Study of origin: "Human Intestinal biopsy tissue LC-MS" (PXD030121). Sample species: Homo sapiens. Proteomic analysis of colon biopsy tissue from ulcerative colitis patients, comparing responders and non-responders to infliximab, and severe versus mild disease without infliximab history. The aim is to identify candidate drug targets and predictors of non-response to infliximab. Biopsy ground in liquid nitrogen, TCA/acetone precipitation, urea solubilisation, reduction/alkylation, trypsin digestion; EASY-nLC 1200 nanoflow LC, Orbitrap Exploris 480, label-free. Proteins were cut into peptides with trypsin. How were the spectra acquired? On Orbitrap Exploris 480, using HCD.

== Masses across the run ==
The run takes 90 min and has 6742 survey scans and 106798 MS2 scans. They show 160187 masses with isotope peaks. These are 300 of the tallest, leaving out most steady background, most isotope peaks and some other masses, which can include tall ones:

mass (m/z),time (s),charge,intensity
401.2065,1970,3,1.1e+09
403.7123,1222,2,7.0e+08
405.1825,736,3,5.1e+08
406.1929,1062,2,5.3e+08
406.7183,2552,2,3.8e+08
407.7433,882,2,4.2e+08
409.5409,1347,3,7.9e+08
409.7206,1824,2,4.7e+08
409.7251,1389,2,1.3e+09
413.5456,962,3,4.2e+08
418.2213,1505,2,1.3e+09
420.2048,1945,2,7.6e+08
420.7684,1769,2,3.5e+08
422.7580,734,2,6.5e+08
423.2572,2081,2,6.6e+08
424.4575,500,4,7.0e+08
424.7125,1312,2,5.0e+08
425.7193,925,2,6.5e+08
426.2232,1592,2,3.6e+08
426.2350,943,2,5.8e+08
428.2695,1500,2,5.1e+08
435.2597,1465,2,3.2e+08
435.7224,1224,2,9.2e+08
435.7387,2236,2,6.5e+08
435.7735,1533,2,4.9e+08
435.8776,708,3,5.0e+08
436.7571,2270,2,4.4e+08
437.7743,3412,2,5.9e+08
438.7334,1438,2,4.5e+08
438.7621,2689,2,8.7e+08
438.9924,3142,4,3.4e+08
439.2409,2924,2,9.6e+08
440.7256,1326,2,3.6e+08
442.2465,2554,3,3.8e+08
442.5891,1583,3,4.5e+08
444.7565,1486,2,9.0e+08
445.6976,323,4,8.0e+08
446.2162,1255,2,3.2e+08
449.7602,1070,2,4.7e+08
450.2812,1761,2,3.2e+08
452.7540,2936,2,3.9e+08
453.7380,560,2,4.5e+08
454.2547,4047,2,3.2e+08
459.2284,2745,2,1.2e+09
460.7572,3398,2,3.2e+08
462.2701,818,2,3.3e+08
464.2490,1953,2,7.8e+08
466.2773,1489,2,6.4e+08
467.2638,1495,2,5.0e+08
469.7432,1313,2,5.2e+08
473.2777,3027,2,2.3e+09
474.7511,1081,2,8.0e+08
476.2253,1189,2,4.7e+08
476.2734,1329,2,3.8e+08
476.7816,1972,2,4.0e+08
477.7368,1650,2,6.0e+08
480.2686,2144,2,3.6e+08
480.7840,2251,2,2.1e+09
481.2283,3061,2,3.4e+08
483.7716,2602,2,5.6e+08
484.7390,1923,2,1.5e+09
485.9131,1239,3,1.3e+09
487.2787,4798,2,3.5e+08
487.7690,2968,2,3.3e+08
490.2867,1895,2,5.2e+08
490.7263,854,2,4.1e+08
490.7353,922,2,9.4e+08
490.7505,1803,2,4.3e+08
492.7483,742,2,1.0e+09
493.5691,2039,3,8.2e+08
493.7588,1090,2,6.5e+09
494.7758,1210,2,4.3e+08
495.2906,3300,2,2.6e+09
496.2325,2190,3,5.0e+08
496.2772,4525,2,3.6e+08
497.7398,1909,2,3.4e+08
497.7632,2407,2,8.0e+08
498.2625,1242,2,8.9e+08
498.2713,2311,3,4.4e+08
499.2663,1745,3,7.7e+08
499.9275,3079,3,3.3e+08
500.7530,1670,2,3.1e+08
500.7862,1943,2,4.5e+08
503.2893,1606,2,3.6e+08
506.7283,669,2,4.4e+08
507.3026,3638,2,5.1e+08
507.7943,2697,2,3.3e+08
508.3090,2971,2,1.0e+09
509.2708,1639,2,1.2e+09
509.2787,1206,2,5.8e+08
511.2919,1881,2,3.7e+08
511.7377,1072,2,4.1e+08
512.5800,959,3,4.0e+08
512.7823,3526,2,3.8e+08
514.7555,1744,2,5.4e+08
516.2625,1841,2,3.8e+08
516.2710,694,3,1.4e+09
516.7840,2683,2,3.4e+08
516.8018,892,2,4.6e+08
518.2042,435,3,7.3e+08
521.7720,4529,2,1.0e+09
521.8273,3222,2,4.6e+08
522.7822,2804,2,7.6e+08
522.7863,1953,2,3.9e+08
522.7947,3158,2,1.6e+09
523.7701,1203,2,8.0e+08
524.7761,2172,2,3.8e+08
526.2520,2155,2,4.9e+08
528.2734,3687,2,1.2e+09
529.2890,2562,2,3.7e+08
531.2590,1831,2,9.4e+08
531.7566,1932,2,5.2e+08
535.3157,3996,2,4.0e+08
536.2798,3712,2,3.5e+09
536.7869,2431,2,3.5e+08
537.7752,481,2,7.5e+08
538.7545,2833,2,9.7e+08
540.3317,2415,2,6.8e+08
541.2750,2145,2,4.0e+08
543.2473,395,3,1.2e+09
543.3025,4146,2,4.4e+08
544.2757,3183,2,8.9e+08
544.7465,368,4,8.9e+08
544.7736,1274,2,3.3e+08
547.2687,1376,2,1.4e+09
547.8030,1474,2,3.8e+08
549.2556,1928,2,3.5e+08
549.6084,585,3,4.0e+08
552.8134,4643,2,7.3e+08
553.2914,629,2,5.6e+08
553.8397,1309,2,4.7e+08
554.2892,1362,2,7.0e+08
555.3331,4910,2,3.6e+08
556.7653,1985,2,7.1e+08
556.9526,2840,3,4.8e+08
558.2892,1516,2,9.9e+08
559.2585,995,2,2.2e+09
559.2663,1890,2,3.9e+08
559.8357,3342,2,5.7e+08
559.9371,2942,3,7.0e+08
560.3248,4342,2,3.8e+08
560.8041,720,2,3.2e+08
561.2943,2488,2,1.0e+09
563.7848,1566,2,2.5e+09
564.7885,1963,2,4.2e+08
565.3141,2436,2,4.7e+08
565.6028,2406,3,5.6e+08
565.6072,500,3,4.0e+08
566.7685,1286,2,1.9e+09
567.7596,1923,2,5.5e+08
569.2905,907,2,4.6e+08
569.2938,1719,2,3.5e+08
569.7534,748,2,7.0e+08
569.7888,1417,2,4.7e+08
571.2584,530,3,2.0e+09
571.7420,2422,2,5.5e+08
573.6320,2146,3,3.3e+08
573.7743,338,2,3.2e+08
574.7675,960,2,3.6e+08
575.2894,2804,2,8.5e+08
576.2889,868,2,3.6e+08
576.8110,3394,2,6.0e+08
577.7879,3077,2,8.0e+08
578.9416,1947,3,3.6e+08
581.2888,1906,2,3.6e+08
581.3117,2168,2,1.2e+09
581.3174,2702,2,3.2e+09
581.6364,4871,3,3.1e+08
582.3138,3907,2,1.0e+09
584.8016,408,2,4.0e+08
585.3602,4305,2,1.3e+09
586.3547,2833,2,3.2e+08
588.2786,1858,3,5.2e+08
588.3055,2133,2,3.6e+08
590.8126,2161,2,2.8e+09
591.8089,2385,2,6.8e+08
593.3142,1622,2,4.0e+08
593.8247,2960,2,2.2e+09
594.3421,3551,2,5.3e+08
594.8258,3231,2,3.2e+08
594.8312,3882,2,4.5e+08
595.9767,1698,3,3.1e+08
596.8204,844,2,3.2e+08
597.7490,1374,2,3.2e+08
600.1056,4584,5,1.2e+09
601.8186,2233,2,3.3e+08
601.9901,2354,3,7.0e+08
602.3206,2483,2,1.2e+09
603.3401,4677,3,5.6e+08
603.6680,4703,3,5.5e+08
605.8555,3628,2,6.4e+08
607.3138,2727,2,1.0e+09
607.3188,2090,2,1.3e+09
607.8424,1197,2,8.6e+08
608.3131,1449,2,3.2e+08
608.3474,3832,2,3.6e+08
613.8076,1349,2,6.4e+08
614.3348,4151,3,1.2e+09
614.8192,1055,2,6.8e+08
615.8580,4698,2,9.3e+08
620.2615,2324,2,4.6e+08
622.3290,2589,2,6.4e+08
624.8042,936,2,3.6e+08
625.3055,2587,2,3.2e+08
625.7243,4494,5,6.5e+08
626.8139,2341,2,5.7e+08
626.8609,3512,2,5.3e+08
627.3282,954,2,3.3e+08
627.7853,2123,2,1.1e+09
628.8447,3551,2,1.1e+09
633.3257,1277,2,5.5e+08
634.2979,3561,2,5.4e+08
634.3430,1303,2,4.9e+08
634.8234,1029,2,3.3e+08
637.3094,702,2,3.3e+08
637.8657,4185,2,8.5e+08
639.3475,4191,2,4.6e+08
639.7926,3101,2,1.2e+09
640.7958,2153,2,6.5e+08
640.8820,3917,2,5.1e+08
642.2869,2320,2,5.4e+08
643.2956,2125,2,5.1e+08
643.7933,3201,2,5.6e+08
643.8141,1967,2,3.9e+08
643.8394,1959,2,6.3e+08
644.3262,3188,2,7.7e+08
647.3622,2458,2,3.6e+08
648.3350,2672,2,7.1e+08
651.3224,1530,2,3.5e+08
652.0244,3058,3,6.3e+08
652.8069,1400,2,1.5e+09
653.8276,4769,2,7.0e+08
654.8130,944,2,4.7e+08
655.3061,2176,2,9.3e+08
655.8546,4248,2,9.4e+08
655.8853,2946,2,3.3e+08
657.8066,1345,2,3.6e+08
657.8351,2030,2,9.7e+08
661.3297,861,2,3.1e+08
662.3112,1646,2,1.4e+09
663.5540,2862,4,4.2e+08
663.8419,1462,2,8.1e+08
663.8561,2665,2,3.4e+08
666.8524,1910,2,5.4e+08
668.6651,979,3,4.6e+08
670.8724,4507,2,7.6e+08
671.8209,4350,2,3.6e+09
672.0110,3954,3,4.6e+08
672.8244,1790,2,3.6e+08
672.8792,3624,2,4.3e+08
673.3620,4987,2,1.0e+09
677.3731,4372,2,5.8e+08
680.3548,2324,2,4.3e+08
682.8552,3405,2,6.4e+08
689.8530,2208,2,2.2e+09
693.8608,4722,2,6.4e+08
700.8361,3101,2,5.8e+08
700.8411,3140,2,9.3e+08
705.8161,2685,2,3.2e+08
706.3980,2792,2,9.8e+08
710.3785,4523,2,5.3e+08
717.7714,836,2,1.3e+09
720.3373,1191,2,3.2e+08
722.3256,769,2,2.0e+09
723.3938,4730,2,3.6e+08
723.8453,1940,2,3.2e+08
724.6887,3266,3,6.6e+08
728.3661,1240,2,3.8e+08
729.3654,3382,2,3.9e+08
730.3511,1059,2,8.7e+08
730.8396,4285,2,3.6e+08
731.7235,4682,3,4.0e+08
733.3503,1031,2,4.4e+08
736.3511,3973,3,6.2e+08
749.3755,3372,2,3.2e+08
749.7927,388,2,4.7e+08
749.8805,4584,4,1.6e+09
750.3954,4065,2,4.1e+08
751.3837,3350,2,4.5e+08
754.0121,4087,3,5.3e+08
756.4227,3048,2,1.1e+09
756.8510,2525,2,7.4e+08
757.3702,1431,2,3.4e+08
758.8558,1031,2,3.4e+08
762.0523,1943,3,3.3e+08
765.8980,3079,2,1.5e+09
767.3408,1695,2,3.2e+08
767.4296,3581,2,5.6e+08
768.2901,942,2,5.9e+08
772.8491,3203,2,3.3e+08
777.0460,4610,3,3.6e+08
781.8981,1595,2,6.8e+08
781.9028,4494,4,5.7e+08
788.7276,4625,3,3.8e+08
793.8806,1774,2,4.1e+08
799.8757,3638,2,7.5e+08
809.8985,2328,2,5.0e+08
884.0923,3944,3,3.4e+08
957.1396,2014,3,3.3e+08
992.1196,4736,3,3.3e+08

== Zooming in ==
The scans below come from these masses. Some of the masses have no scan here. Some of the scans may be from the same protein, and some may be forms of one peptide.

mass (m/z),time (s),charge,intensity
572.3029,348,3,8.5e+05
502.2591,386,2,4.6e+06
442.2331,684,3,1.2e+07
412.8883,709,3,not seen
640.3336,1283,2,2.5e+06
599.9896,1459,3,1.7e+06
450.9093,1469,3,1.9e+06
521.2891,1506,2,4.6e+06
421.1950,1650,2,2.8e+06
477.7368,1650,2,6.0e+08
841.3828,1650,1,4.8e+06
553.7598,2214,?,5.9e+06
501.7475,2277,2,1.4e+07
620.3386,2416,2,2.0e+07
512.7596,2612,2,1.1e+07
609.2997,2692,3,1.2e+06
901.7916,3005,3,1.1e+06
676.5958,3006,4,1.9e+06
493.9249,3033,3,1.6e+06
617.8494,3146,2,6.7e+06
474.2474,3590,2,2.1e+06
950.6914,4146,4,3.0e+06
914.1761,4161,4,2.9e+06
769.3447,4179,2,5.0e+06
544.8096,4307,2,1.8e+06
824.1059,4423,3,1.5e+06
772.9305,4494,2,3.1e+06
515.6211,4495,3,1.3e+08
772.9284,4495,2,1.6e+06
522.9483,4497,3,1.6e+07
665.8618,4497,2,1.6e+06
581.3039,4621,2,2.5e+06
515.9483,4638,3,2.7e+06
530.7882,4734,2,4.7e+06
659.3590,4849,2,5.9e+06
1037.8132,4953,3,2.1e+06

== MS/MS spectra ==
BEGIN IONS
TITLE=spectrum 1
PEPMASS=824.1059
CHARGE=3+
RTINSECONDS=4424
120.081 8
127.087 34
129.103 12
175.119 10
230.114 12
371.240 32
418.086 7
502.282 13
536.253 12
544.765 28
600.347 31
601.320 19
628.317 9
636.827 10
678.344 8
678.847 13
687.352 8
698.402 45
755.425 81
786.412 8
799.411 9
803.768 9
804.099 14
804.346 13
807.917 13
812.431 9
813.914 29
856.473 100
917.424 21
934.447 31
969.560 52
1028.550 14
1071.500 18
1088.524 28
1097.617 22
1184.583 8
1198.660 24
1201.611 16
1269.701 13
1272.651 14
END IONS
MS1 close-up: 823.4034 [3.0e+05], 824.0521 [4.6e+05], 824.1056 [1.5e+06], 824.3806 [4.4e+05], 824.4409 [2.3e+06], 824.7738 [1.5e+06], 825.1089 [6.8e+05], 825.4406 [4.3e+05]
What each peak is:
175.119  y1
371.240  y3
502.282  y4
698.402  y6
755.425  y7
856.473  y8
969.560  y9
1097.617  y10
1198.660  y11
1269.701  y12
804.346  b8
917.424  b9
1088.524  b10
544.765  b10++
1201.611  b11
1272.651  b12
636.827  b12++
687.352  b13++
807.917  b15++
1071.500  b10-NH3
536.253  b10-NH3++
1184.583  b11-NH3
628.317  b12-NH3++
678.344  b13-H2O++
799.411  b15-NH3++
230.114  internal TQ
678.847  b13-H2O++ isotope
Match: KGDSSAEELK[+43.0058]LATQLTGPVMPVR
How sure: 90%

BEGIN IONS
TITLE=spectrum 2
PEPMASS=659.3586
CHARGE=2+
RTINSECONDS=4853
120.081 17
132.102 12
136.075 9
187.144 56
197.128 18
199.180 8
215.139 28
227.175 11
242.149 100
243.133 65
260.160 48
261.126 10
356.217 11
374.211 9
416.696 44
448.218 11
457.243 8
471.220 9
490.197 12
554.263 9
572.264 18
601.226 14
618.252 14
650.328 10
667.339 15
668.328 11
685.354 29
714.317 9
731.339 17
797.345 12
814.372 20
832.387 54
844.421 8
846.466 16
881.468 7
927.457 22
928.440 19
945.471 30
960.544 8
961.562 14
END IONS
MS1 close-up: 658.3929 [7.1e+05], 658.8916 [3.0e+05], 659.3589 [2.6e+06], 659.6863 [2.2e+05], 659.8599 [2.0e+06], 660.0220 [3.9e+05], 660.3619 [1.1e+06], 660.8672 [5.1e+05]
What each peak is:
132.102  y1
260.160  y2
215.139  b2
457.243  b4
572.264  b5
685.354  b6
832.387  b7
945.471  b8
242.149  y2-H2O
243.133  y2-NH3
356.217  y3-NH3
197.128  b2-H2O
667.339  b6-H2O
668.328  b6-NH3
814.372  b7-H2O
881.468  b8-CH4SO
927.457  b8-H2O
928.440  b8-NH3
187.144  a2
199.180  internal LL-CO
227.175  internal LL
261.126  internal IM[+15.9949]
374.211  internal IM[+15.9949]L
471.220  internal IQND
490.197  internal NDIM[+15.9949]
Match: TIQNDIM[+15.9949]LLQL
How sure: 99%

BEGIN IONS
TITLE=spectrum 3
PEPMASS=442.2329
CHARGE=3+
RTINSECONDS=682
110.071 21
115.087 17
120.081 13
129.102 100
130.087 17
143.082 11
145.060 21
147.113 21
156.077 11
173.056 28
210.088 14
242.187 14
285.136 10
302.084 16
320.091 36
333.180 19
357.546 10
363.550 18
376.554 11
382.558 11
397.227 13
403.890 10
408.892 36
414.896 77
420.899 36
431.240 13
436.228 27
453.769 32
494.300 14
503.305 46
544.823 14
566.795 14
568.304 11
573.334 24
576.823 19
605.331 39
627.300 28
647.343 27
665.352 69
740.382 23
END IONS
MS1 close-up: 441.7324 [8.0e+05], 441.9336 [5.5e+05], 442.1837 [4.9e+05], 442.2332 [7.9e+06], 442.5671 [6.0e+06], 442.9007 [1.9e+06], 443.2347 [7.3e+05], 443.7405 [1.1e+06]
What each peak is:
147.113  y1
431.240  y3
568.304  y4
665.352  y5
333.180  y5++
397.227  y6++
453.769  y7++
503.305  y8++
576.823  y9++
605.331  y10++
403.890  y10+++
173.056  b2
320.091  b3
129.102  y1-H2O
130.087  y1-NH3
544.823  y9-CH4SO++
573.334  y10-CH4SO++
302.084  b3-H2O
145.060  a2
420.899  prec-CH4SO+++
436.228  prec-H2O+++
242.187  internal LK
285.136  internal HF
110.071  imm H
120.081  imm F
Match: N[+0.9840]GM[+15.9949]VLKPHFHK
How sure: 99%

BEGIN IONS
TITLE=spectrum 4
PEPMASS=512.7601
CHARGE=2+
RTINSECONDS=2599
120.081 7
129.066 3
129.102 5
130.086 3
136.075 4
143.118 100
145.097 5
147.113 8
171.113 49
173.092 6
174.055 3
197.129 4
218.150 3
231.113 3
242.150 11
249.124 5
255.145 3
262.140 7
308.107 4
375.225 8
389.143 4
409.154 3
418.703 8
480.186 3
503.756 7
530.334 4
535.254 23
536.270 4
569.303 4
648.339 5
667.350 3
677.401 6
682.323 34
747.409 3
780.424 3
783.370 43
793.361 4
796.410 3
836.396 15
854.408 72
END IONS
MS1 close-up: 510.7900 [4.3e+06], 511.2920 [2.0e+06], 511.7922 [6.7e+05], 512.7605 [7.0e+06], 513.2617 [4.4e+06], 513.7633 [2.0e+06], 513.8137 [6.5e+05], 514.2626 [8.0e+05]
What each peak is:
147.113  y1
262.140  y2
375.225  y3
535.254  y4
682.323  y5
783.370  y6
854.408  y7
171.113  b2
242.150  b3
129.102  y1-H2O
130.086  y1-NH3
836.396  y7-H2O
418.703  y7-H2O++
143.118  a2
503.756  prec-H2O++
145.097  internal AT-CO
173.092  internal AT
231.113  internal TF-H2O
249.124  internal TF
308.107  internal FC[+57.0215]
409.154  internal TFC[+57.0215]
120.081  imm F
Match: GLATFC[+57.0215]LDK
How sure: 99%

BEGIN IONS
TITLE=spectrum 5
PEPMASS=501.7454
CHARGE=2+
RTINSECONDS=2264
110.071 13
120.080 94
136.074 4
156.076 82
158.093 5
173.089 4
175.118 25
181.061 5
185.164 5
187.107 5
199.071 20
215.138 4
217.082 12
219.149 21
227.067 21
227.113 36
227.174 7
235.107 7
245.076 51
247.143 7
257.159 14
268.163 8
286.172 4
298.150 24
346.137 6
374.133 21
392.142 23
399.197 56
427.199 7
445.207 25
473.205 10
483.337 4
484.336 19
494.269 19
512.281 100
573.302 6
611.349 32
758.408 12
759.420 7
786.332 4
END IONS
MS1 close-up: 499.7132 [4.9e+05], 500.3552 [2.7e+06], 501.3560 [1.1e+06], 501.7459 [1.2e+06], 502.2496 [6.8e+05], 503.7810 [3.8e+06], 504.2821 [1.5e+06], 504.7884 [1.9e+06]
What each peak is:
156.076  y1
227.113  y2
298.150  y3
399.197  y4
512.281  y5
611.349  y6
245.076  b2
392.142  b3
494.269  y5-H2O
227.067  b2-H2O
374.133  b3-H2O
473.205  b4-H2O
217.082  a2
215.138  internal LT
219.149  internal FV-CO
247.143  internal FV
110.071  imm H
120.080  imm F
Match: EDFVLTAAH
How sure: 99%

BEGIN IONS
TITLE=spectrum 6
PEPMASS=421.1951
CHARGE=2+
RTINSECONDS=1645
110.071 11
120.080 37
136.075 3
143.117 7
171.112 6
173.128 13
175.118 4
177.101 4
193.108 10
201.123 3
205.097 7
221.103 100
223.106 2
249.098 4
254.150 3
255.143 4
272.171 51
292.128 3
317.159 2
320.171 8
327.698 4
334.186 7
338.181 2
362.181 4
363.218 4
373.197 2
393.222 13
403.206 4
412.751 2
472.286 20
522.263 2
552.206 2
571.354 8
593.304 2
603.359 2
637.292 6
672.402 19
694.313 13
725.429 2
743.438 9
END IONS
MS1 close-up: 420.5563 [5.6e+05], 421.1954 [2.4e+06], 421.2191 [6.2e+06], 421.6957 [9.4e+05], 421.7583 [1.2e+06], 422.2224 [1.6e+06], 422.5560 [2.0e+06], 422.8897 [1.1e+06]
What each peak is:
175.118  y1
272.171  y2
637.292  y5
694.313  y6
205.097  b2
292.128  b3
255.143  y2-NH3
552.206  b5-H2O
177.101  a2
120.080  imm F
136.075  imm Y
Match: FGSYDPR
How sure: 98%

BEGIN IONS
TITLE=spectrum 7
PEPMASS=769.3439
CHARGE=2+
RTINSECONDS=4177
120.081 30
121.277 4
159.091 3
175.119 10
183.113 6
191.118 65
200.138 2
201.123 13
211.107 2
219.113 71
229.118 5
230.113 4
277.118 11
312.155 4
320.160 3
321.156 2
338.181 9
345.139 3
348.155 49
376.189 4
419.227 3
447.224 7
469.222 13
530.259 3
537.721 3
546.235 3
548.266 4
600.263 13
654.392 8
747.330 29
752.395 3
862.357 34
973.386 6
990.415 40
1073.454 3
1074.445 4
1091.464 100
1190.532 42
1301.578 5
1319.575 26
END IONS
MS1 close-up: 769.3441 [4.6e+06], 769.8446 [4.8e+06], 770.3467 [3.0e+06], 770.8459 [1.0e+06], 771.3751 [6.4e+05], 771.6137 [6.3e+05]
What each peak is:
175.119  y1
338.181  y2
469.222  y3
600.263  y4
747.330  y5
862.357  y6
990.415  y7
1091.464  y8
546.235  y8++
1190.532  y9
1319.575  y10
219.113  b2
348.155  b3
447.224  b4
548.266  b5
321.156  y2-NH3
973.386  y7-NH3
1073.454  y8-H2O
1074.445  y8-NH3
537.721  y8-NH3++
530.259  b5-H2O
191.118  a2
320.160  a3
419.227  a4
183.113  internal VT-H2O
201.123  internal VT
211.107  internal EV-H2O
229.118  internal EV
230.113  internal TQ
277.118  internal FE
345.139  internal TQD
376.189  internal FEV
120.081  imm F
Match: AFEVTQDFMMYR
How sure: 99%

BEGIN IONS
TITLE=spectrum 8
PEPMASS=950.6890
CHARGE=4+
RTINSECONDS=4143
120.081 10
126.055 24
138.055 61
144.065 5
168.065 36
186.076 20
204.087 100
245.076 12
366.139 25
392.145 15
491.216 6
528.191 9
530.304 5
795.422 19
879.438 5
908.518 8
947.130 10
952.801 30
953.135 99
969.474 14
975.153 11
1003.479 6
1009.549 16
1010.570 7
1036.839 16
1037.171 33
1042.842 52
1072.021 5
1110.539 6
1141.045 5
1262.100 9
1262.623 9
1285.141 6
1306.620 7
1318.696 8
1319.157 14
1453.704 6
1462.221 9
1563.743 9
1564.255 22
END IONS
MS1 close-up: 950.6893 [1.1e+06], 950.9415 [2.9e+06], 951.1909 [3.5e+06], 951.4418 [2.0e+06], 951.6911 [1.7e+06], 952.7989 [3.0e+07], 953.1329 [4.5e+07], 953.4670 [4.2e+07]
What each peak is:
530.304  y4
795.422  y7
1009.549  y9
245.076  b2
392.145  b3
491.216  b4
138.055  oxonium HexNAc fragment
144.065  oxonium HexNAc fragment
168.065  oxonium HexNAc-2H2O
186.076  oxonium HexNAc-H2O
204.087  oxonium HexNAc
366.139  oxonium HexHexNAc
528.191  oxonium Hex2HexNAc
975.153  Y0+++
1042.842  Y1+++
1110.539  Y2+++
1462.221  Y0++
1563.743  Y1++
120.081  imm F
1564.255  Y1++ isotope
Match: EDFVLTAAHC[+57.0215]WGSNINVTLGAHNIQR, glycosylated (about 876 Da of glycan, composition uncertain)
How sure: 90%

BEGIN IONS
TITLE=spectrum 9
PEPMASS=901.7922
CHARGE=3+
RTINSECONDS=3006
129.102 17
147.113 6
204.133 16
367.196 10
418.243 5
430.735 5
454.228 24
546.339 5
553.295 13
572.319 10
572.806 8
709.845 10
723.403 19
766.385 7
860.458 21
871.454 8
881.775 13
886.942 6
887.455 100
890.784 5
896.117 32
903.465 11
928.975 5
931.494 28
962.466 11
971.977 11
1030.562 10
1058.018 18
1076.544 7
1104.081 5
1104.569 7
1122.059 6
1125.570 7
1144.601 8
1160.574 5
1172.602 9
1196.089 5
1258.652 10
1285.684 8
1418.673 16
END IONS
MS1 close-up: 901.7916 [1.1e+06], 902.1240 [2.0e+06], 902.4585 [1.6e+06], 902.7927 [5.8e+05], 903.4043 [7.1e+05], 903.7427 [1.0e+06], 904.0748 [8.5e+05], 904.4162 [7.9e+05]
What each peak is:
147.113  y1
204.133  y2
367.196  y3
454.228  y4
553.295  y5
723.403  y7
860.458  y8
430.735  y8++
931.494  y9
1030.562  y10
1144.601  y11
572.806  y11++
1258.652  y12
1418.673  y13
709.845  y13++
766.385  y14++
871.454  y16++
1058.018  y21++
418.243  b4
962.466  b10
1172.602  b12
1285.684  b13
886.942  b17++
1125.570  b22++
129.102  y1-H2O
572.319  b5-NH3
1160.574  b23-NH3++
896.117  prec-NH3+++
Match: KAAFK[+43.0058]GDSGGPLLC[+57.0215]NNVAHGIVSYGK
How sure: 85%

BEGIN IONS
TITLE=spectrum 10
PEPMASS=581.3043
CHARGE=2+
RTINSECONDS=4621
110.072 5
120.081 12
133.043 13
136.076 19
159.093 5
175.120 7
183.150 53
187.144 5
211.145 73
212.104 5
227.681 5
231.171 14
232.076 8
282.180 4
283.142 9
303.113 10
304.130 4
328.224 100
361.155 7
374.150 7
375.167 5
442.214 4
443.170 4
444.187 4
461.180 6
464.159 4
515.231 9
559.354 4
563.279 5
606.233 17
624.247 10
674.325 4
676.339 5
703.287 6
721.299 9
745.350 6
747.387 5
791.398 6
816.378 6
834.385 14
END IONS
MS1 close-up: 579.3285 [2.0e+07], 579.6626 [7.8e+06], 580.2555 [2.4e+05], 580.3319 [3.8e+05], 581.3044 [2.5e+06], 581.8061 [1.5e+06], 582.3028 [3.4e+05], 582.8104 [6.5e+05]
What each peak is:
231.171  y2
328.224  y3
303.113  b3
374.150  b4
461.180  b5
624.247  b6
721.299  b7
834.385  b8
443.170  b5-H2O
606.233  b6-H2O
703.287  b7-H2O
816.378  b8-H2O
183.150  internal PI-CO
211.145  internal PI
232.076  internal AC[+57.0215]
133.043  imm C(cam)
136.076  imm Y
Match: AAC[+57.0215]ASYPIPLV
How sure: 99%

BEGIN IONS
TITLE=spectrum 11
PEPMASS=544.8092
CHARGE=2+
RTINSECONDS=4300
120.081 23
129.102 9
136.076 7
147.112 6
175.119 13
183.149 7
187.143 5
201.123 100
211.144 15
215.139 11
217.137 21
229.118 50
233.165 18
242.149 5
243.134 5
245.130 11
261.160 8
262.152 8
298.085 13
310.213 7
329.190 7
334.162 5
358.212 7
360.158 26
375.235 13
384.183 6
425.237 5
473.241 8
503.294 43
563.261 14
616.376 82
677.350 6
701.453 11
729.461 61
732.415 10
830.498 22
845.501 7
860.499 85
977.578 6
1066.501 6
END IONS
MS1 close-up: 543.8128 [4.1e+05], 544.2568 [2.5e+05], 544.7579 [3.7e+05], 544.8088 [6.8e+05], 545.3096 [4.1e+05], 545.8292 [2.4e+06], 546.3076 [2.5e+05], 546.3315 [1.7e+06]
What each peak is:
175.119  y1
262.152  y2
375.235  y3
503.294  y4
616.376  y5
729.461  y6
860.499  y7
229.118  b2
360.158  b3
473.241  b4
358.212  y3-NH3
201.123  a2
217.137  internal IM-CO
242.149  internal LQ
245.130  internal IM
Match: DIMLLQLSR
How sure: 99%

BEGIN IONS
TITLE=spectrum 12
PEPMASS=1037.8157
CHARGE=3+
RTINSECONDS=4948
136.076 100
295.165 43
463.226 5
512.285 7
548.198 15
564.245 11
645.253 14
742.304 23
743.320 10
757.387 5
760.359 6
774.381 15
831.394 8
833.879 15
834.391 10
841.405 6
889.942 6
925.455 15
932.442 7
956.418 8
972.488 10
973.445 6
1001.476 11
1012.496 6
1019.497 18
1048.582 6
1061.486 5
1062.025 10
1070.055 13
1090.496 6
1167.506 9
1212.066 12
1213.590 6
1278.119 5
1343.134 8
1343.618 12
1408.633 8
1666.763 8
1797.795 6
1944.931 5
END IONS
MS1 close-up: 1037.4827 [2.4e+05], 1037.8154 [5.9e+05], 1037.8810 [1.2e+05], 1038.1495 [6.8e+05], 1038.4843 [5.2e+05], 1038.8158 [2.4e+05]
What each peak is:
295.165  y2
1167.506  y10
564.245  b5
774.381  b7
831.394  b8
932.442  b9
1019.497  b10
1213.590  b12
1343.134  b26++
1408.633  b27++
1001.476  b10-H2O
1012.496  b20-NH3++
463.226  internal PDHL
512.285  internal PFGPI
548.198  internal PGYDD
645.253  internal PPGYDD
136.076  imm Y
Match: FDPFGPIGTSPPGPNPDHLPPPGYDDMYL selected as M+1
How sure: 75%
Other candidates: FDPFGPIGTSPPGPN[+0.9840]PDHLPPPGYDDMYL (10%)
The 1 Da shift has two readings: isotope or deamidation.

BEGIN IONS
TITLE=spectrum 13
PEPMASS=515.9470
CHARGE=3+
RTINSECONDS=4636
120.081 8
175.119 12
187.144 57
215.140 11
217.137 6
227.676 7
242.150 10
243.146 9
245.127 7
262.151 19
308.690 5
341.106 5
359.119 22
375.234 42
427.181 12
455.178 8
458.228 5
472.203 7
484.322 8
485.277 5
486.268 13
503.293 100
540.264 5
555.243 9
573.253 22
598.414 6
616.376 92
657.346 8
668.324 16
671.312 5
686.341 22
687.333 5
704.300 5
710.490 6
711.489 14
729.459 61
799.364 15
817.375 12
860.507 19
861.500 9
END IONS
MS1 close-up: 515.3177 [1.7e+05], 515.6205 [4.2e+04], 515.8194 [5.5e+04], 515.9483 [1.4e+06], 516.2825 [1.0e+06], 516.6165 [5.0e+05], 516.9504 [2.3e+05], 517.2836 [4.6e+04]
Against scan 11, this peptide measures about 457.22 Da heavier. Recurring here: that scan's y1, y2, y3, y4, y5, y6 and y7. Shifted by that mass: that scan's b2 to 686.341 (b6 here), b3 to 817.375 (b7 here).
What each peak is:
175.119  y1
262.151  y2
375.234  y3
503.293  y4
616.376  y5
308.690  y5++
729.459  y6
860.507  y7
215.140  b2
458.228  b4
573.253  b5
686.341  b6
817.375  b7
245.127  y2-NH3
485.277  y4-H2O
486.268  y4-NH3
243.146  y4-H2O++
657.346  y11-H2O++
555.243  b5-H2O
668.324  b6-H2O
799.364  b7-H2O
187.144  a2
242.150  internal IQ
359.119  internal QN[+0.9840]D
472.203  internal IQN[+0.9840]D
Match: TIQN[+0.9840]DIMLLQLSR
How sure: 90%
Other candidates: TIQ[+0.9840]NDIMLLQLSR (5%)
Localization is not certain.

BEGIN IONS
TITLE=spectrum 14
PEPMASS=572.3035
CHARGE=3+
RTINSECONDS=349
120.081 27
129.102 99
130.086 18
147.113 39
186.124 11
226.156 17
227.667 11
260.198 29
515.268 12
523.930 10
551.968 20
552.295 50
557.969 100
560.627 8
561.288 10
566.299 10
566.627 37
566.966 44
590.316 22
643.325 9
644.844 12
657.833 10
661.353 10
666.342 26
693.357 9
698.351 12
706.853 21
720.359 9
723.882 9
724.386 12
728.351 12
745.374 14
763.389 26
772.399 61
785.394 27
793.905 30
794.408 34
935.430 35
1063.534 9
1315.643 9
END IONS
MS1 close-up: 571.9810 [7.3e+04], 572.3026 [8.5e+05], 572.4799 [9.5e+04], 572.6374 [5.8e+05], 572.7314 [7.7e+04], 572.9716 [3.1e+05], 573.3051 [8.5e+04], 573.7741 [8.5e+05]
What each peak is:
147.113  y1
260.198  y2
763.389  y7
935.430  y9
1063.534  y10
644.844  y12++
723.882  y14++
772.399  y15++
728.351  b14++
129.102  y1-H2O
130.086  y1-NH3
745.374  y7-H2O
590.316  b12-H2O++
566.299  prec-H2O+++
566.627  prec-NH3+++
566.966  prec-NH3+++ isotope
724.386  y14++ isotope
Match: K[+43.0058]PSAPKKGDSSAEELK
How sure: 35%
Other candidates: KPSAPK[+43.0058]KGDSSAEELK (35%); KPSAPKK[+43.0058]GDSSAEELK (10%)
Localization is not certain.

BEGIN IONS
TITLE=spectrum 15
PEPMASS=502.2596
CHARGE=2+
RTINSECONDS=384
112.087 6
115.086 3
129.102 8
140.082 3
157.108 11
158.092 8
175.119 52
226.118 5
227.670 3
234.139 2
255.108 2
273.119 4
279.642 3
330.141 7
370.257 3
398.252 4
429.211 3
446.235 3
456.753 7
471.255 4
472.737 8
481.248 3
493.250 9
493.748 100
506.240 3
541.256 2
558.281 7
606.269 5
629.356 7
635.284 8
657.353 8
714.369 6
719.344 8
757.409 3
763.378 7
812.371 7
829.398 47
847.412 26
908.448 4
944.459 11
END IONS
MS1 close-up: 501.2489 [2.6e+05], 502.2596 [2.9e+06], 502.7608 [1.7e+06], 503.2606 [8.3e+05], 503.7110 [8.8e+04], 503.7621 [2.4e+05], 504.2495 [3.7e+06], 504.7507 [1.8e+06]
What each peak is:
175.119  y1
446.235  y4
606.269  y5
719.344  y6
847.412  y7
398.252  b3
558.281  b4
279.642  b4++
657.353  b5
714.369  b6
829.398  b7
157.108  y1-H2O
158.092  y1-NH3
273.119  y2-NH3
330.141  y3-NH3
429.211  y4-NH3
541.256  b4-NH3
812.371  b7-NH3
370.257  a3
629.356  a5
493.250  prec-H2O++
493.748  prec-NH3++
112.087  imm R-NH3
Match: RQIC[+57.0215]VGDR
How sure: 99%

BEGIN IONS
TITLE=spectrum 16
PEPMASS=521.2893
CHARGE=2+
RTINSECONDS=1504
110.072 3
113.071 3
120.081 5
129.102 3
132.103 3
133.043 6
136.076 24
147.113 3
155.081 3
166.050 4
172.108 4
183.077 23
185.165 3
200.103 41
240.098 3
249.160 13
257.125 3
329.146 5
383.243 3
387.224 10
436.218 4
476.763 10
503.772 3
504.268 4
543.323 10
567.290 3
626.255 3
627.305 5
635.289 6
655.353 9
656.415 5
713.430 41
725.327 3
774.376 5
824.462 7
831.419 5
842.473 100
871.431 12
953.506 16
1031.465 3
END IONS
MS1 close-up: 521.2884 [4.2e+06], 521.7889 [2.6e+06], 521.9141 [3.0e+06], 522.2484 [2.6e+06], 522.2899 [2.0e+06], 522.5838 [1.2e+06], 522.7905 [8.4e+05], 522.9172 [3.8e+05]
What each peak is:
132.103  y1
387.224  y4
543.323  y5
656.415  y6
713.430  y7
842.473  y8
200.103  b2
329.146  b3
655.353  b6
824.462  y8-H2O
953.506  y9-NH3
476.763  y9-H2O++
183.077  b2-NH3
172.108  a2
155.081  internal PG
Match: AQEGLRPGTL
How sure: 99%

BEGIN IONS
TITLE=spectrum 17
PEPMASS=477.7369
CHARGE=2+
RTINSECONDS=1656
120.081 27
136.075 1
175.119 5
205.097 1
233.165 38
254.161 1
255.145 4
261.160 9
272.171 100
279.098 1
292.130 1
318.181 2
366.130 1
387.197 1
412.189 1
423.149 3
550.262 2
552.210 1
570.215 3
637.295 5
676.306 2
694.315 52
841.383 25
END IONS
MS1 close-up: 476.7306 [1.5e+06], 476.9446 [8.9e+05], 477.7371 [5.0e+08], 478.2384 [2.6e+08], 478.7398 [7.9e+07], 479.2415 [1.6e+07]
Against scan 6, this peptide measures about 113.08 Da heavier. The two peak together, so the shorter may have broken off the longer in the ion source. Shared peaks include that scan's y1, y2, y5 and y6. Moved by the same mass: that scan's b2 to 318.181 (b3 here).
What each peak is:
175.119  y1
272.171  y2
387.197  y3
550.262  y4
637.295  y5
694.315  y6
841.383  y7
261.160  b2
318.181  b3
254.161  y2-H2O
255.145  y2-NH3
676.306  y6-H2O
412.189  y7-H2O++
233.165  a2
205.097  internal FG
279.098  internal YD
292.130  internal FGS
366.130  internal SYD
423.149  internal GSYD
120.081  imm F
136.075  imm Y
Match: IFGSYDPR
How sure: 99%

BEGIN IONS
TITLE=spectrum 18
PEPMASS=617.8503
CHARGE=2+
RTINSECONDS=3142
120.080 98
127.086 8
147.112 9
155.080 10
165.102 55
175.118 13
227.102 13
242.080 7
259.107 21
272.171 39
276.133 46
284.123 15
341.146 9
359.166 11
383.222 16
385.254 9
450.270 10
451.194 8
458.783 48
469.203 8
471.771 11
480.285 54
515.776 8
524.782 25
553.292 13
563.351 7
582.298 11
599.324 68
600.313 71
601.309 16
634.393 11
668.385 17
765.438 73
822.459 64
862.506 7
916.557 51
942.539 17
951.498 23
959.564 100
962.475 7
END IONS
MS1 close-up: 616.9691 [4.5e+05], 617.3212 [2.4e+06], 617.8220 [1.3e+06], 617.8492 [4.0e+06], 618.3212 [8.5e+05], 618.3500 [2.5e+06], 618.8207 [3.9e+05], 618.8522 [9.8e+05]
What each peak is:
147.112  y1
450.270  y4
563.351  y5
634.393  y6
862.506  y8
959.564  y9
480.285  y9++
276.133  b2
601.309  b5
942.539  y9-NH3
471.771  y9-NH3++
259.107  b2-NH3
120.080  imm F
Match: FQPGK[+43.0058]AIGFVK
How sure: 90%

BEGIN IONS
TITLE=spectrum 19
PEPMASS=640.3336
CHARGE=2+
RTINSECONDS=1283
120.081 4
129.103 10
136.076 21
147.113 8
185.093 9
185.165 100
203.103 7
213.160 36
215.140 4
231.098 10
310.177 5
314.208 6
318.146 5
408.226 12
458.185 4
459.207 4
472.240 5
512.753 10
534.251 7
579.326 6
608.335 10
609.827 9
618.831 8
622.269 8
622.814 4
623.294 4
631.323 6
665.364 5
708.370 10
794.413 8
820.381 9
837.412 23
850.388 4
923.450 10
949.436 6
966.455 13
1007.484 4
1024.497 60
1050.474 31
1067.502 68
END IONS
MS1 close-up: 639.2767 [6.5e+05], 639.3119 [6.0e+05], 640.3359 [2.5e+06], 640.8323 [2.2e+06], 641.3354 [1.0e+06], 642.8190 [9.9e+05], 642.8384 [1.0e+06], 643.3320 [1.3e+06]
What each peak is:
147.113  y1
408.226  y3
579.326  y4
708.370  y5
837.412  y6
966.455  y7
1067.502  y8
534.251  y8++
213.160  b2
314.208  b3
129.103  y1-H2O
820.381  y6-NH3
949.436  y7-NH3
1050.474  y8-NH3
185.165  a2
631.323  prec-H2O++
203.103  internal TE-CO
215.140  internal IT
231.098  internal TE
120.081  imm F
Match: VITEEEK[+43.0058]NFK
How sure: 90%

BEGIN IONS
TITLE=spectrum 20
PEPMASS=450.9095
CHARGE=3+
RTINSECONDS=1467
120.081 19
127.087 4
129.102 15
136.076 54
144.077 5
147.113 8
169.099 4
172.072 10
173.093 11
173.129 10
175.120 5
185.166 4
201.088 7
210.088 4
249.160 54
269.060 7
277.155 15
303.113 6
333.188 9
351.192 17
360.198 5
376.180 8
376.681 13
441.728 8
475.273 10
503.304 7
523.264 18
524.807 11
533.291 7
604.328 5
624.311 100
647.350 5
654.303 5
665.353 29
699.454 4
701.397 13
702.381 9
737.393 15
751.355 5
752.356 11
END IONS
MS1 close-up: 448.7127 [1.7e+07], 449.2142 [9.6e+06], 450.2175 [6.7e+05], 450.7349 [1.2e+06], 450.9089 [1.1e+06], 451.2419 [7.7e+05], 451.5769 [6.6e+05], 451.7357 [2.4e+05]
What each peak is:
147.113  y1
665.353  y5
475.273  y7++
524.807  y8++
172.072  b2
303.113  b3
129.102  y1-H2O
144.077  a2
120.081  imm F
Match: NGMVLK[+43.0058]PHFHK
How sure: 85%

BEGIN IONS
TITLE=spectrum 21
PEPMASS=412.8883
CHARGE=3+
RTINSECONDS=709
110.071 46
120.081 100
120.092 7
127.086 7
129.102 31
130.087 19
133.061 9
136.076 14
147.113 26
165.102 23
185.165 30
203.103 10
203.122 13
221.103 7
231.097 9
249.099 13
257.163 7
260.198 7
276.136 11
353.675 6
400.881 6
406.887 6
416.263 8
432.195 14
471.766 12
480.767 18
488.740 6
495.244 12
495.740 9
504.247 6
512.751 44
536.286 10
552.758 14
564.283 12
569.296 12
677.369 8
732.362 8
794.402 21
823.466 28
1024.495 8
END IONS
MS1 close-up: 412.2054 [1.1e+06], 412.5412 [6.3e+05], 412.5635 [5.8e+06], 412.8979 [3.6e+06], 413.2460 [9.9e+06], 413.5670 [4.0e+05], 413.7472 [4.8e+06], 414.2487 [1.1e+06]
Against scan 19, this peptide measures about 43.01 Da lighter. Shared peaks include that scan's y1. Shifted by that mass, divided by the ion's charge: scan 19's y6 to 794.402, y8 to 1024.495, y8++ to 512.751.
What each peak is:
147.113  y1
794.402  y6
1024.495  y8
512.751  y8++
569.296  y9++
129.102  y1-H2O
130.087  y1-NH3
185.165  a2
406.887  prec-H2O+++
203.103  internal TE-CO
231.097  internal TE
120.081  imm F
Match: VITEEEKNFK
How sure: 90%

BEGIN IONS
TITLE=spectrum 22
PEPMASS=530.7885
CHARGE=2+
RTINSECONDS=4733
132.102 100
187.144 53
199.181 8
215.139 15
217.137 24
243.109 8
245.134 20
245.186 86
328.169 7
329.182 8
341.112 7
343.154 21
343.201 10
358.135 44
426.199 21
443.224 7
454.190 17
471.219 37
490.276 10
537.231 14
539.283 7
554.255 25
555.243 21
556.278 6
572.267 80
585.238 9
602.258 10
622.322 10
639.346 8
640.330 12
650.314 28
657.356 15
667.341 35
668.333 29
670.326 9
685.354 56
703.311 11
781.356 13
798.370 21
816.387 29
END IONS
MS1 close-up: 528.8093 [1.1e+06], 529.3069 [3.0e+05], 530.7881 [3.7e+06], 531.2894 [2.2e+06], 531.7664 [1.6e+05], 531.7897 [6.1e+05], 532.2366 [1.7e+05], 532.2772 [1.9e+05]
Against scan 2, the neutral mass is about 257.14 Da lighter. The peaks in common include scan 2's b2, b5, b6 and y1.
What each peak is:
132.102  y1
245.186  y2
215.139  b2
343.201  b3
572.267  b5
685.354  b6
816.387  b7
554.255  b5-H2O
555.243  b5-NH3
667.341  b6-H2O
187.144  a2
657.356  a6
217.137  internal IM-CO
243.109  internal QN
245.134  internal IM
358.135  internal QND
471.219  internal IQND
Match: TIQNDIMLL
How sure: 99%

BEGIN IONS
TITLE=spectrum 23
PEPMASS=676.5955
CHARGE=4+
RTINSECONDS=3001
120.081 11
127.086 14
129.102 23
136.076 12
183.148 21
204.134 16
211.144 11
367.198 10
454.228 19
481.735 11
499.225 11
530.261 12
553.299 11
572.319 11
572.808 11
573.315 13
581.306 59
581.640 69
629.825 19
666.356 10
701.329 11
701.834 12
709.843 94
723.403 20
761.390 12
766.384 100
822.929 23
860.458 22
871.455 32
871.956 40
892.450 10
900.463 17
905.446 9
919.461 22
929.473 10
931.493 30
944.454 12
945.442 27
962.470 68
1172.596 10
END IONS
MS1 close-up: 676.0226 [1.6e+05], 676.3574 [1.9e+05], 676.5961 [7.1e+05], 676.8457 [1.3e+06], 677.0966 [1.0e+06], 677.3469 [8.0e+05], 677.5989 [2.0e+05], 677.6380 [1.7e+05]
Same neutral mass as scan 9, at another charge and at about the same time. Recurring here: that scan's y5, y7, y8, y9, y11++, y13++, y14++ and y16++.
What each peak is:
204.134  y2
367.198  y3
454.228  y4
553.299  y5
723.403  y7
860.458  y8
931.493  y9
572.808  y11++
629.825  y12++
709.843  y13++
766.384  y14++
822.929  y15++
871.455  y16++
581.306  y16+++
761.390  b7
905.446  b9
962.470  b10
481.735  b10++
530.261  b11++
1172.596  b12
129.102  y1-H2O
701.329  y13-NH3++
919.461  y18-H2O++
127.086  b3-H2O++
572.319  b5-NH3
944.454  b10-H2O
945.442  b10-NH3
183.148  internal PL-CO
211.144  internal PL
120.081  imm F
136.076  imm Y
573.315  y11++ isotope
581.640  y16+++ isotope
701.834  y13-NH3++ isotope
871.956  y16++ isotope
Match: KAAFK[+43.0058]GDSGGPLLC[+57.0215]NNVAHGIVSYGK
How sure: 75%
Other candidates: K[+43.0058]AAFKGDSGGPLLC[+57.0215]NNVAHGIVSYGK (15%)
Localization is not certain.

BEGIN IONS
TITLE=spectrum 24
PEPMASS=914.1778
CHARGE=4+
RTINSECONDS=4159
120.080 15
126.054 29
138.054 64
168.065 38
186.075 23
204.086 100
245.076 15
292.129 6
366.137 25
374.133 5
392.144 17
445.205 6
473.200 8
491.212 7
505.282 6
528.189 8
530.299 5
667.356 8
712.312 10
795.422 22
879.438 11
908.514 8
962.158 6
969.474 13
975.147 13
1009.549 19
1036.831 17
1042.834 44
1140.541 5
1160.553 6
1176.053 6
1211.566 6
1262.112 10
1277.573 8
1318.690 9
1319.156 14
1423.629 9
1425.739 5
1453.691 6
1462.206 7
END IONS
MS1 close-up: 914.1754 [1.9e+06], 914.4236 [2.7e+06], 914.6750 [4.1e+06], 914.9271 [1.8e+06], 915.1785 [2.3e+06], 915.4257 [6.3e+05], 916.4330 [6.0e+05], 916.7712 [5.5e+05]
What each peak is:
530.299  y4
667.356  y5
795.422  y7
908.514  y8
1009.549  y9
505.282  y9++
1160.553  y21++
245.076  b2
392.144  b3
491.212  b4
374.133  b3-H2O
473.200  b4-H2O
138.054  oxonium HexNAc fragment
168.065  oxonium HexNAc-2H2O
186.075  oxonium HexNAc-H2O
204.086  oxonium HexNAc
366.137  oxonium HexHexNAc
528.189  oxonium Hex2HexNAc
975.147  Y0+++
1042.834  Y1+++
1462.206  Y0++
120.080  imm F
Match: EDFVLTAAHC[+57.0215]WGSNIN[+730.2644]VTLGAHNIQR
How sure: 90%

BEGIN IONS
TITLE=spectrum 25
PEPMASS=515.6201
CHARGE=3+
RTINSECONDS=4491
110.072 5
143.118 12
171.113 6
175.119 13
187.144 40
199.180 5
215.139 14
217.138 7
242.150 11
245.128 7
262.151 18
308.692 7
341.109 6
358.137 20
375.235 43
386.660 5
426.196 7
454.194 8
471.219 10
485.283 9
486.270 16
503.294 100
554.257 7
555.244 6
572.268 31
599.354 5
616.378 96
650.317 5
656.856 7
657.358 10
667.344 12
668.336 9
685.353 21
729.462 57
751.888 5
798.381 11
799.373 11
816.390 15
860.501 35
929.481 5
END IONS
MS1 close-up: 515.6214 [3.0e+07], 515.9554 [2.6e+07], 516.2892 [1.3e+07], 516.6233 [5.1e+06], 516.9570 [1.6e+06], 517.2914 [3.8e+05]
Relative to scan 13, this peptide measures about 0.98 Da lighter. The peaks in common include that scan's y1, y2, y3, y4, y5, y5++, y6 and y7. Moved by the same mass: that scan's b5 to 572.268, b6 to 685.353, b7 to 816.390.
What each peak is:
175.119  y1
262.151  y2
375.235  y3
503.294  y4
616.378  y5
308.692  y5++
729.462  y6
860.501  y7
215.139  b2
572.268  b5
685.353  b6
816.390  b7
929.481  b8
245.128  y2-NH3
485.283  y4-H2O
486.270  y4-NH3
599.354  y5-NH3
656.856  y11-H2O++
554.257  b5-H2O
555.244  b5-NH3
667.344  b6-H2O
798.381  b7-H2O
799.373  b7-NH3
187.144  a2
657.358  a6
242.150  internal IQ
358.137  internal QND
471.219  internal IQND
Match: TIQNDIMLLQLSR
How sure: 99%

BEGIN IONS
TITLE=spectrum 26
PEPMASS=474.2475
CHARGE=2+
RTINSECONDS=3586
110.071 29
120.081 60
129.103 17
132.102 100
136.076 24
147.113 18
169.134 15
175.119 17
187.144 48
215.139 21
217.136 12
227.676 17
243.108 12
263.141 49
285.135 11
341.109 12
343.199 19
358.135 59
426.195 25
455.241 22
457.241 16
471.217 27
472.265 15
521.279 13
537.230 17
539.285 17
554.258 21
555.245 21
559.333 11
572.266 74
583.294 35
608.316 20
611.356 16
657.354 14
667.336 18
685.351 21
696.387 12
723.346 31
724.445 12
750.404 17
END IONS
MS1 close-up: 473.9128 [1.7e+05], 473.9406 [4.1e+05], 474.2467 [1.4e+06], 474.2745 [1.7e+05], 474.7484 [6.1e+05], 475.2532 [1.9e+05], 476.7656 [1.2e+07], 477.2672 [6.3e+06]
Against scan 22, the neutral mass is about 113.08 Da lighter. Shared peaks include that scan's b2, b3, b5, b6 and y1.
What each peak is:
132.102  y1
263.141  y2
215.139  b2
343.199  b3
457.241  b4
572.266  b5
685.351  b6
554.258  b5-H2O
555.245  b5-NH3
667.336  b6-H2O
187.144  a2
657.354  a6
243.108  internal QN
358.135  internal QND
471.217  internal IQND
Match: TIQNDIML
How sure: 99%

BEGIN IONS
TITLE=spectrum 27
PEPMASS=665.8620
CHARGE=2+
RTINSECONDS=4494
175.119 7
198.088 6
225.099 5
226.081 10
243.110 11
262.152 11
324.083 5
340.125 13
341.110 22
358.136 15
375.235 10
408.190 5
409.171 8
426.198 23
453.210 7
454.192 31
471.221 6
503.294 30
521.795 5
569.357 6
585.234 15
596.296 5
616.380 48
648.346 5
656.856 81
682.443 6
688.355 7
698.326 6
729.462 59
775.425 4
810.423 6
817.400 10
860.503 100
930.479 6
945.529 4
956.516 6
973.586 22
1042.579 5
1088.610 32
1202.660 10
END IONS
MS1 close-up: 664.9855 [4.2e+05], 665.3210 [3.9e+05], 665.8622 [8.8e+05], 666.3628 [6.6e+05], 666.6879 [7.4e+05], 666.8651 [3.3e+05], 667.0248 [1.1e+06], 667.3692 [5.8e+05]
Compared with scan 25, the neutral mass is about 214.13 Da lighter. The peaks in common include that scan's y1, y2, y3, y4, y5, y6 and y7. Moved by the same mass: that scan's b5 to 358.136 (b3 here), b6 to 471.221 (b4 here).
What each peak is:
175.119  y1
262.152  y2
375.235  y3
503.294  y4
616.380  y5
729.462  y6
860.503  y7
973.586  y8
1088.610  y9
1202.660  y10
243.110  b2
358.136  b3
471.221  b4
225.099  b2-H2O
226.081  b2-NH3
340.125  b3-H2O
341.110  b3-NH3
453.210  b4-H2O
454.192  b4-NH3
585.234  b5-NH3
698.326  b6-NH3
810.423  b7-H2O
656.856  prec-H2O++
Match: QNDIMLLQLSR
How sure: 99%

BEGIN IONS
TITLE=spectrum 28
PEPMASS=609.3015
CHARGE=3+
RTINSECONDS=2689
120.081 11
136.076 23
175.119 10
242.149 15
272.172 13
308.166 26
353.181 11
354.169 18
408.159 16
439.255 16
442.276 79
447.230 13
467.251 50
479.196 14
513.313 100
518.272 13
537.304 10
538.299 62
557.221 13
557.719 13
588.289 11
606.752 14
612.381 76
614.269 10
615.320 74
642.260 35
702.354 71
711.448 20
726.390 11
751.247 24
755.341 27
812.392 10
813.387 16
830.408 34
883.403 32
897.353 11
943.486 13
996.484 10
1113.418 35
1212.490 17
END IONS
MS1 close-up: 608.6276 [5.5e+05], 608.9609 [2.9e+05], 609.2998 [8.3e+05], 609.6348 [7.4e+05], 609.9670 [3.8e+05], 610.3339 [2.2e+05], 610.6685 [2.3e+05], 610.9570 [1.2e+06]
What each peak is:
175.119  y1
447.230  y4
518.272  y5
615.320  y6
308.166  y6++
702.354  y7
830.408  y8
943.486  y9
408.159  b3
479.196  b4
642.260  b5
755.341  b6
883.403  b7
996.484  b8
812.392  y8-H2O
813.387  y8-NH3
614.269  a5
242.149  internal LQ
136.076  imm Y
Match: PYM[+15.9949]AYLQIQSPAGQSR
How sure: 70%
Other candidates: P[+15.9949]YMAYLQIQSPAGQSR (30%)
Localization is not certain.

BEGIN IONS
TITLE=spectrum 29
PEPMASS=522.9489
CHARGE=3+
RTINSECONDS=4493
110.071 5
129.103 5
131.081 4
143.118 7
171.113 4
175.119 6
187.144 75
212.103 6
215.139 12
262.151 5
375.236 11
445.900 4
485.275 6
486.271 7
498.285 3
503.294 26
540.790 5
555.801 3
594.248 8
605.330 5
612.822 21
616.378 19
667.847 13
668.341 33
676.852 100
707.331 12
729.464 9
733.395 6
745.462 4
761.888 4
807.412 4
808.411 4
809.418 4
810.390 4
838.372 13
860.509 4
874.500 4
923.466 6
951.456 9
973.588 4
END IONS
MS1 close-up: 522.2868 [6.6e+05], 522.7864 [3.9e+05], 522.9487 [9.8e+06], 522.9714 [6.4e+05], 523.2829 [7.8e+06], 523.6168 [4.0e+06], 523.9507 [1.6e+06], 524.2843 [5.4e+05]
Compared with scan 25, this peptide measures about 21.99 Da heavier. Shared peaks include that scan's b2, y1, y2, y3, y4, y5, y6 and y7. Moved by the same mass: that scan's b5 to 594.248, b6 to 707.331, b7 to 838.372, b8 to 951.456.
What each peak is:
175.119  y1
262.151  y2
375.236  y3
503.294  y4
616.378  y5
729.464  y6
860.509  y7
973.588  y8
555.801  y9++
612.822  y10++
676.852  y11++
733.395  y12++
215.139  b2
594.248  b5
707.331  b6
838.372  b7
951.456  b8
486.271  y4-NH3
667.847  y11-H2O++
668.341  y11-NH3++
187.144  a2
923.466  a8
Match: TIQNDIMLLQLSR and a sodium ion in place of a proton (+21.982 Da), position not fixed by the fragments
How sure: 90%

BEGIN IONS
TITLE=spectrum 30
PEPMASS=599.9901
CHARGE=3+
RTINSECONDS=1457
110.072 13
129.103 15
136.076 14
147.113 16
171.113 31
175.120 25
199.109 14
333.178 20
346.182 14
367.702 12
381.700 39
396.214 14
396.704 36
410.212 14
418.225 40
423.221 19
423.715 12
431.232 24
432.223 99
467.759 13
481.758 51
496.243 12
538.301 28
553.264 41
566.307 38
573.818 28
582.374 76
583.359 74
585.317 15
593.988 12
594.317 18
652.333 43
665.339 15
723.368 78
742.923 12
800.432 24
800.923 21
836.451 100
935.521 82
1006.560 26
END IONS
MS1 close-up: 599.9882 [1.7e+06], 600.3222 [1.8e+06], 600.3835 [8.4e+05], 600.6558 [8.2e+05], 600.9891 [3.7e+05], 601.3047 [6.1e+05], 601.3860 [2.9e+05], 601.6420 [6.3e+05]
What each peak is:
147.113  y1
333.178  y3
496.243  y4
553.264  y5
652.333  y6
723.368  y7
836.451  y8
935.521  y9
1006.560  y10
742.923  y14++
800.432  y15++
566.307  y16+++
199.109  b2
396.704  b7++
432.223  b8++
481.758  b9++
538.301  b10++
573.818  b11++
129.103  y1-H2O
410.212  y8-NH3++
423.221  b8-H2O++
423.715  b8-NH3++
171.113  a2
593.988  prec-H2O+++
594.317  prec-NH3+++
110.072  imm H
136.076  imm Y
Match: TPDKVNHAVLAVGYGEK
How sure: 99%

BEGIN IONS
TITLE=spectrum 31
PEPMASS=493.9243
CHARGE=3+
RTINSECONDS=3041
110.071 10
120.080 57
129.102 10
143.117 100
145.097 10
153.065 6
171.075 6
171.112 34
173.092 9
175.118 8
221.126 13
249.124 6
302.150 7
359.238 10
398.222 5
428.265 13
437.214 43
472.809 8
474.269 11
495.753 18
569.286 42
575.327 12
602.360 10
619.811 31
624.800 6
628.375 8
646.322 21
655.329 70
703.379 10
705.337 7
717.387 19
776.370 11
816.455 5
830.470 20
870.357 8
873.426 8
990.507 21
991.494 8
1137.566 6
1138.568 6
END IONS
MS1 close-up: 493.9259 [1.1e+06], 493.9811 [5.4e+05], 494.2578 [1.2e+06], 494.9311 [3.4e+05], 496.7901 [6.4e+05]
Relative to scan 4, this peptide measures about 455.25 Da heavier. The peaks in common include scan 4's b2. Shifted by that mass: scan 4's y1 to 602.360 (y5 here), y2 to 717.387 (y6 here), y3 to 830.470 (y7 here), y4 to 990.507 (y8 here), y5 to 1137.566 (y9 here).
What each peak is:
175.118  y1
359.238  y3
474.269  y4
602.360  y5
717.387  y6
830.470  y7
990.507  y8
495.753  y8++
1137.566  y9
569.286  y9++
619.811  y10++
655.329  y11++
171.112  b2
646.322  y11-H2O++
143.117  a2
145.097  internal AT-CO
173.092  internal AT
221.126  internal TF-CO
249.124  internal TF
120.080  imm F
1138.568  y9 isotope
Match: GLATFC[+57.0215]LDKDALR
How sure: 99%

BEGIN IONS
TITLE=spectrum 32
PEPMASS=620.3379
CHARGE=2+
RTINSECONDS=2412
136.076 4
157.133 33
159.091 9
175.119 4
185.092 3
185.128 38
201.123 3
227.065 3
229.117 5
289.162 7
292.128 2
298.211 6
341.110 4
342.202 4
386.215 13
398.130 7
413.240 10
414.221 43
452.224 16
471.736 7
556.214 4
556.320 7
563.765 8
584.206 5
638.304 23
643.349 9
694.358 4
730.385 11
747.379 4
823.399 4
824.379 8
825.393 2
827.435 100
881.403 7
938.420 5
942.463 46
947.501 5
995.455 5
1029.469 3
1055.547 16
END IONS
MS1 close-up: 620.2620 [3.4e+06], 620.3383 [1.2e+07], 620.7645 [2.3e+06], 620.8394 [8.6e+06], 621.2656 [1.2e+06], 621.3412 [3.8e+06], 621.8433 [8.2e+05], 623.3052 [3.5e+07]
What each peak is:
175.119  y1
289.162  y2
386.215  y3
556.320  y5
643.349  y6
730.385  y7
827.435  y8
414.221  y8++
942.463  y9
471.736  y9++
1055.547  y10
185.128  b2
298.211  b3
413.240  b4
157.133  a2
185.092  internal PS
201.123  internal ID-CO
229.117  internal ID
342.202  internal LID
Match: ALIDPSSGLPNR
How sure: 99%
Probable co-eluting peptide: EDGGGWWYNR (2+, m/z 620.26): y3 452.224, y4 638.304, y5 824.379, y6 881.403, y7 938.420

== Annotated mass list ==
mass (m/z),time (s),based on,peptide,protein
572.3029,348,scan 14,K[+43.0058]PSAPKKGDSSAEELK (site uncertain),RPL13
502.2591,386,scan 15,RQIC[+57.0215]VGDR,CTSG
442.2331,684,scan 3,N[+0.9840]GM[+15.9949]VLKPHFHK,RPL13
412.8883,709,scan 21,VITEEEKNFK,RPL13
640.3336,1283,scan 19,VITEEEK[+43.0058]NFK,RPL13
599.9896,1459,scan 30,TPDKVNHAVLAVGYGEK,CTSH
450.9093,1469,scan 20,NGMVLK[+43.0058]PHFHK,RPL13
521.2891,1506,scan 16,AQEGLRPGTL,CTSG
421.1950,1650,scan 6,FGSYDPR,CTSG
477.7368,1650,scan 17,IFGSYDPR,CTSG
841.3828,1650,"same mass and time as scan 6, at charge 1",FGSYDPR,CTSG
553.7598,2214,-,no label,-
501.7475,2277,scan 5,EDFVLTAAH,CTSG
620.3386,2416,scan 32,ALIDPSSGLPNR,PSMF1
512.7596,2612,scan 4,GLATFC[+57.0215]LDK,PGRMC2 (or a close relative)
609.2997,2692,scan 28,PYM[+15.9949]AYLQIQSPAGQSR (site uncertain),CTSG
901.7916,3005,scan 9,KAAFK[+43.0058]GDSGGPLLC[+57.0215]NNVAHGIVSYGK,CTSG
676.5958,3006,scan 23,KAAFK[+43.0058]GDSGGPLLC[+57.0215]NNVAHGIVSYGK (site uncertain),CTSG
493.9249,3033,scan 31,GLATFC[+57.0215]LDKDALR,PGRMC2
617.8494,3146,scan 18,FQPGK[+43.0058]AIGFVK,CTSH
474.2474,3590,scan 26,TIQNDIML,CTSG
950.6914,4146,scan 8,"EDFVLTAAHC[+57.0215]WGSNINVTLGAHNIQR, glycosylated (about 876 Da of glycan, composition uncertain)",CTSG
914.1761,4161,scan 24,EDFVLTAAHC[+57.0215]WGSNIN[+730.2644]VTLGAHNIQR,CTSG
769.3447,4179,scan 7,AFEVTQDFMMYR,CTSH
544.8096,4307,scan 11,DIMLLQLSR,CTSG
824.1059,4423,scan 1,KGDSSAEELK[+43.0058]LATQLTGPVMPVR,RPL13
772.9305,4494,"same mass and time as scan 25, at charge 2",TIQNDIMLLQLSR,CTSG
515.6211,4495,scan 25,TIQNDIMLLQLSR,CTSG
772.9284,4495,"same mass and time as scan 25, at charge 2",TIQNDIMLLQLSR,CTSG
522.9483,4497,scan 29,"TIQNDIMLLQLSR plus a sodium ion in place of a proton (+21.982 Da), site not determined",CTSG
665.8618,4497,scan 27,QNDIMLLQLSR,CTSG
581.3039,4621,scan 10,AAC[+57.0215]ASYPIPLV,CTSH
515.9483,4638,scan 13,TIQN[+0.9840]DIMLLQLSR (site uncertain),CTSG
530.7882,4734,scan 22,TIQNDIMLL,CTSG
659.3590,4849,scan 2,TIQNDIM[+15.9949]LLQL,CTSG
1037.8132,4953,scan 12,FDPFGPIGTSPPGPNPDHLPPPGYDDMYL selected as M+1 (uncertain),PSMF1

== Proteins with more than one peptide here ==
- Scans 1, 3, 14, 19, 20 and 21: 4 peptides of Large ribosomal subunit protein eL13 (RPL13, P26373). These scans cover residues 6-16, 130-158 and 168-177 of its 211 residues.
- Scans 2, 5, 6, 8, 9, 11, 13, 15, 16, 17, 22, 23, 24, 25, 26, 27, 28 and 29: 14 peptides of Cathepsin G (CTSG, P08311). These scans cover residues 33-48, 56-81, 104-116, 132-141, 175-190 and 194-219 of its 255 residues.
- Scans 4 and 31: 2 peptides of Membrane-associated progesterone receptor component 2 (PGRMC2, O15173). These scans cover residues 154-166 of its 223 residues. 1 of the peptides could also come from a close relative.
- Scans 7, 10, 18 and 30: 4 peptides of Pro-cathepsin H (CTSH, P09668). These scans cover residues 216-226, 252-263, 275-291 and 325-335 of its 335 residues.
- Scans 12 and 32: 2 peptides of Proteasome inhibitor PI31 subunit (PSMF1, Q92530). These scans cover residues 220-231 and 243-271 of its 271 residues.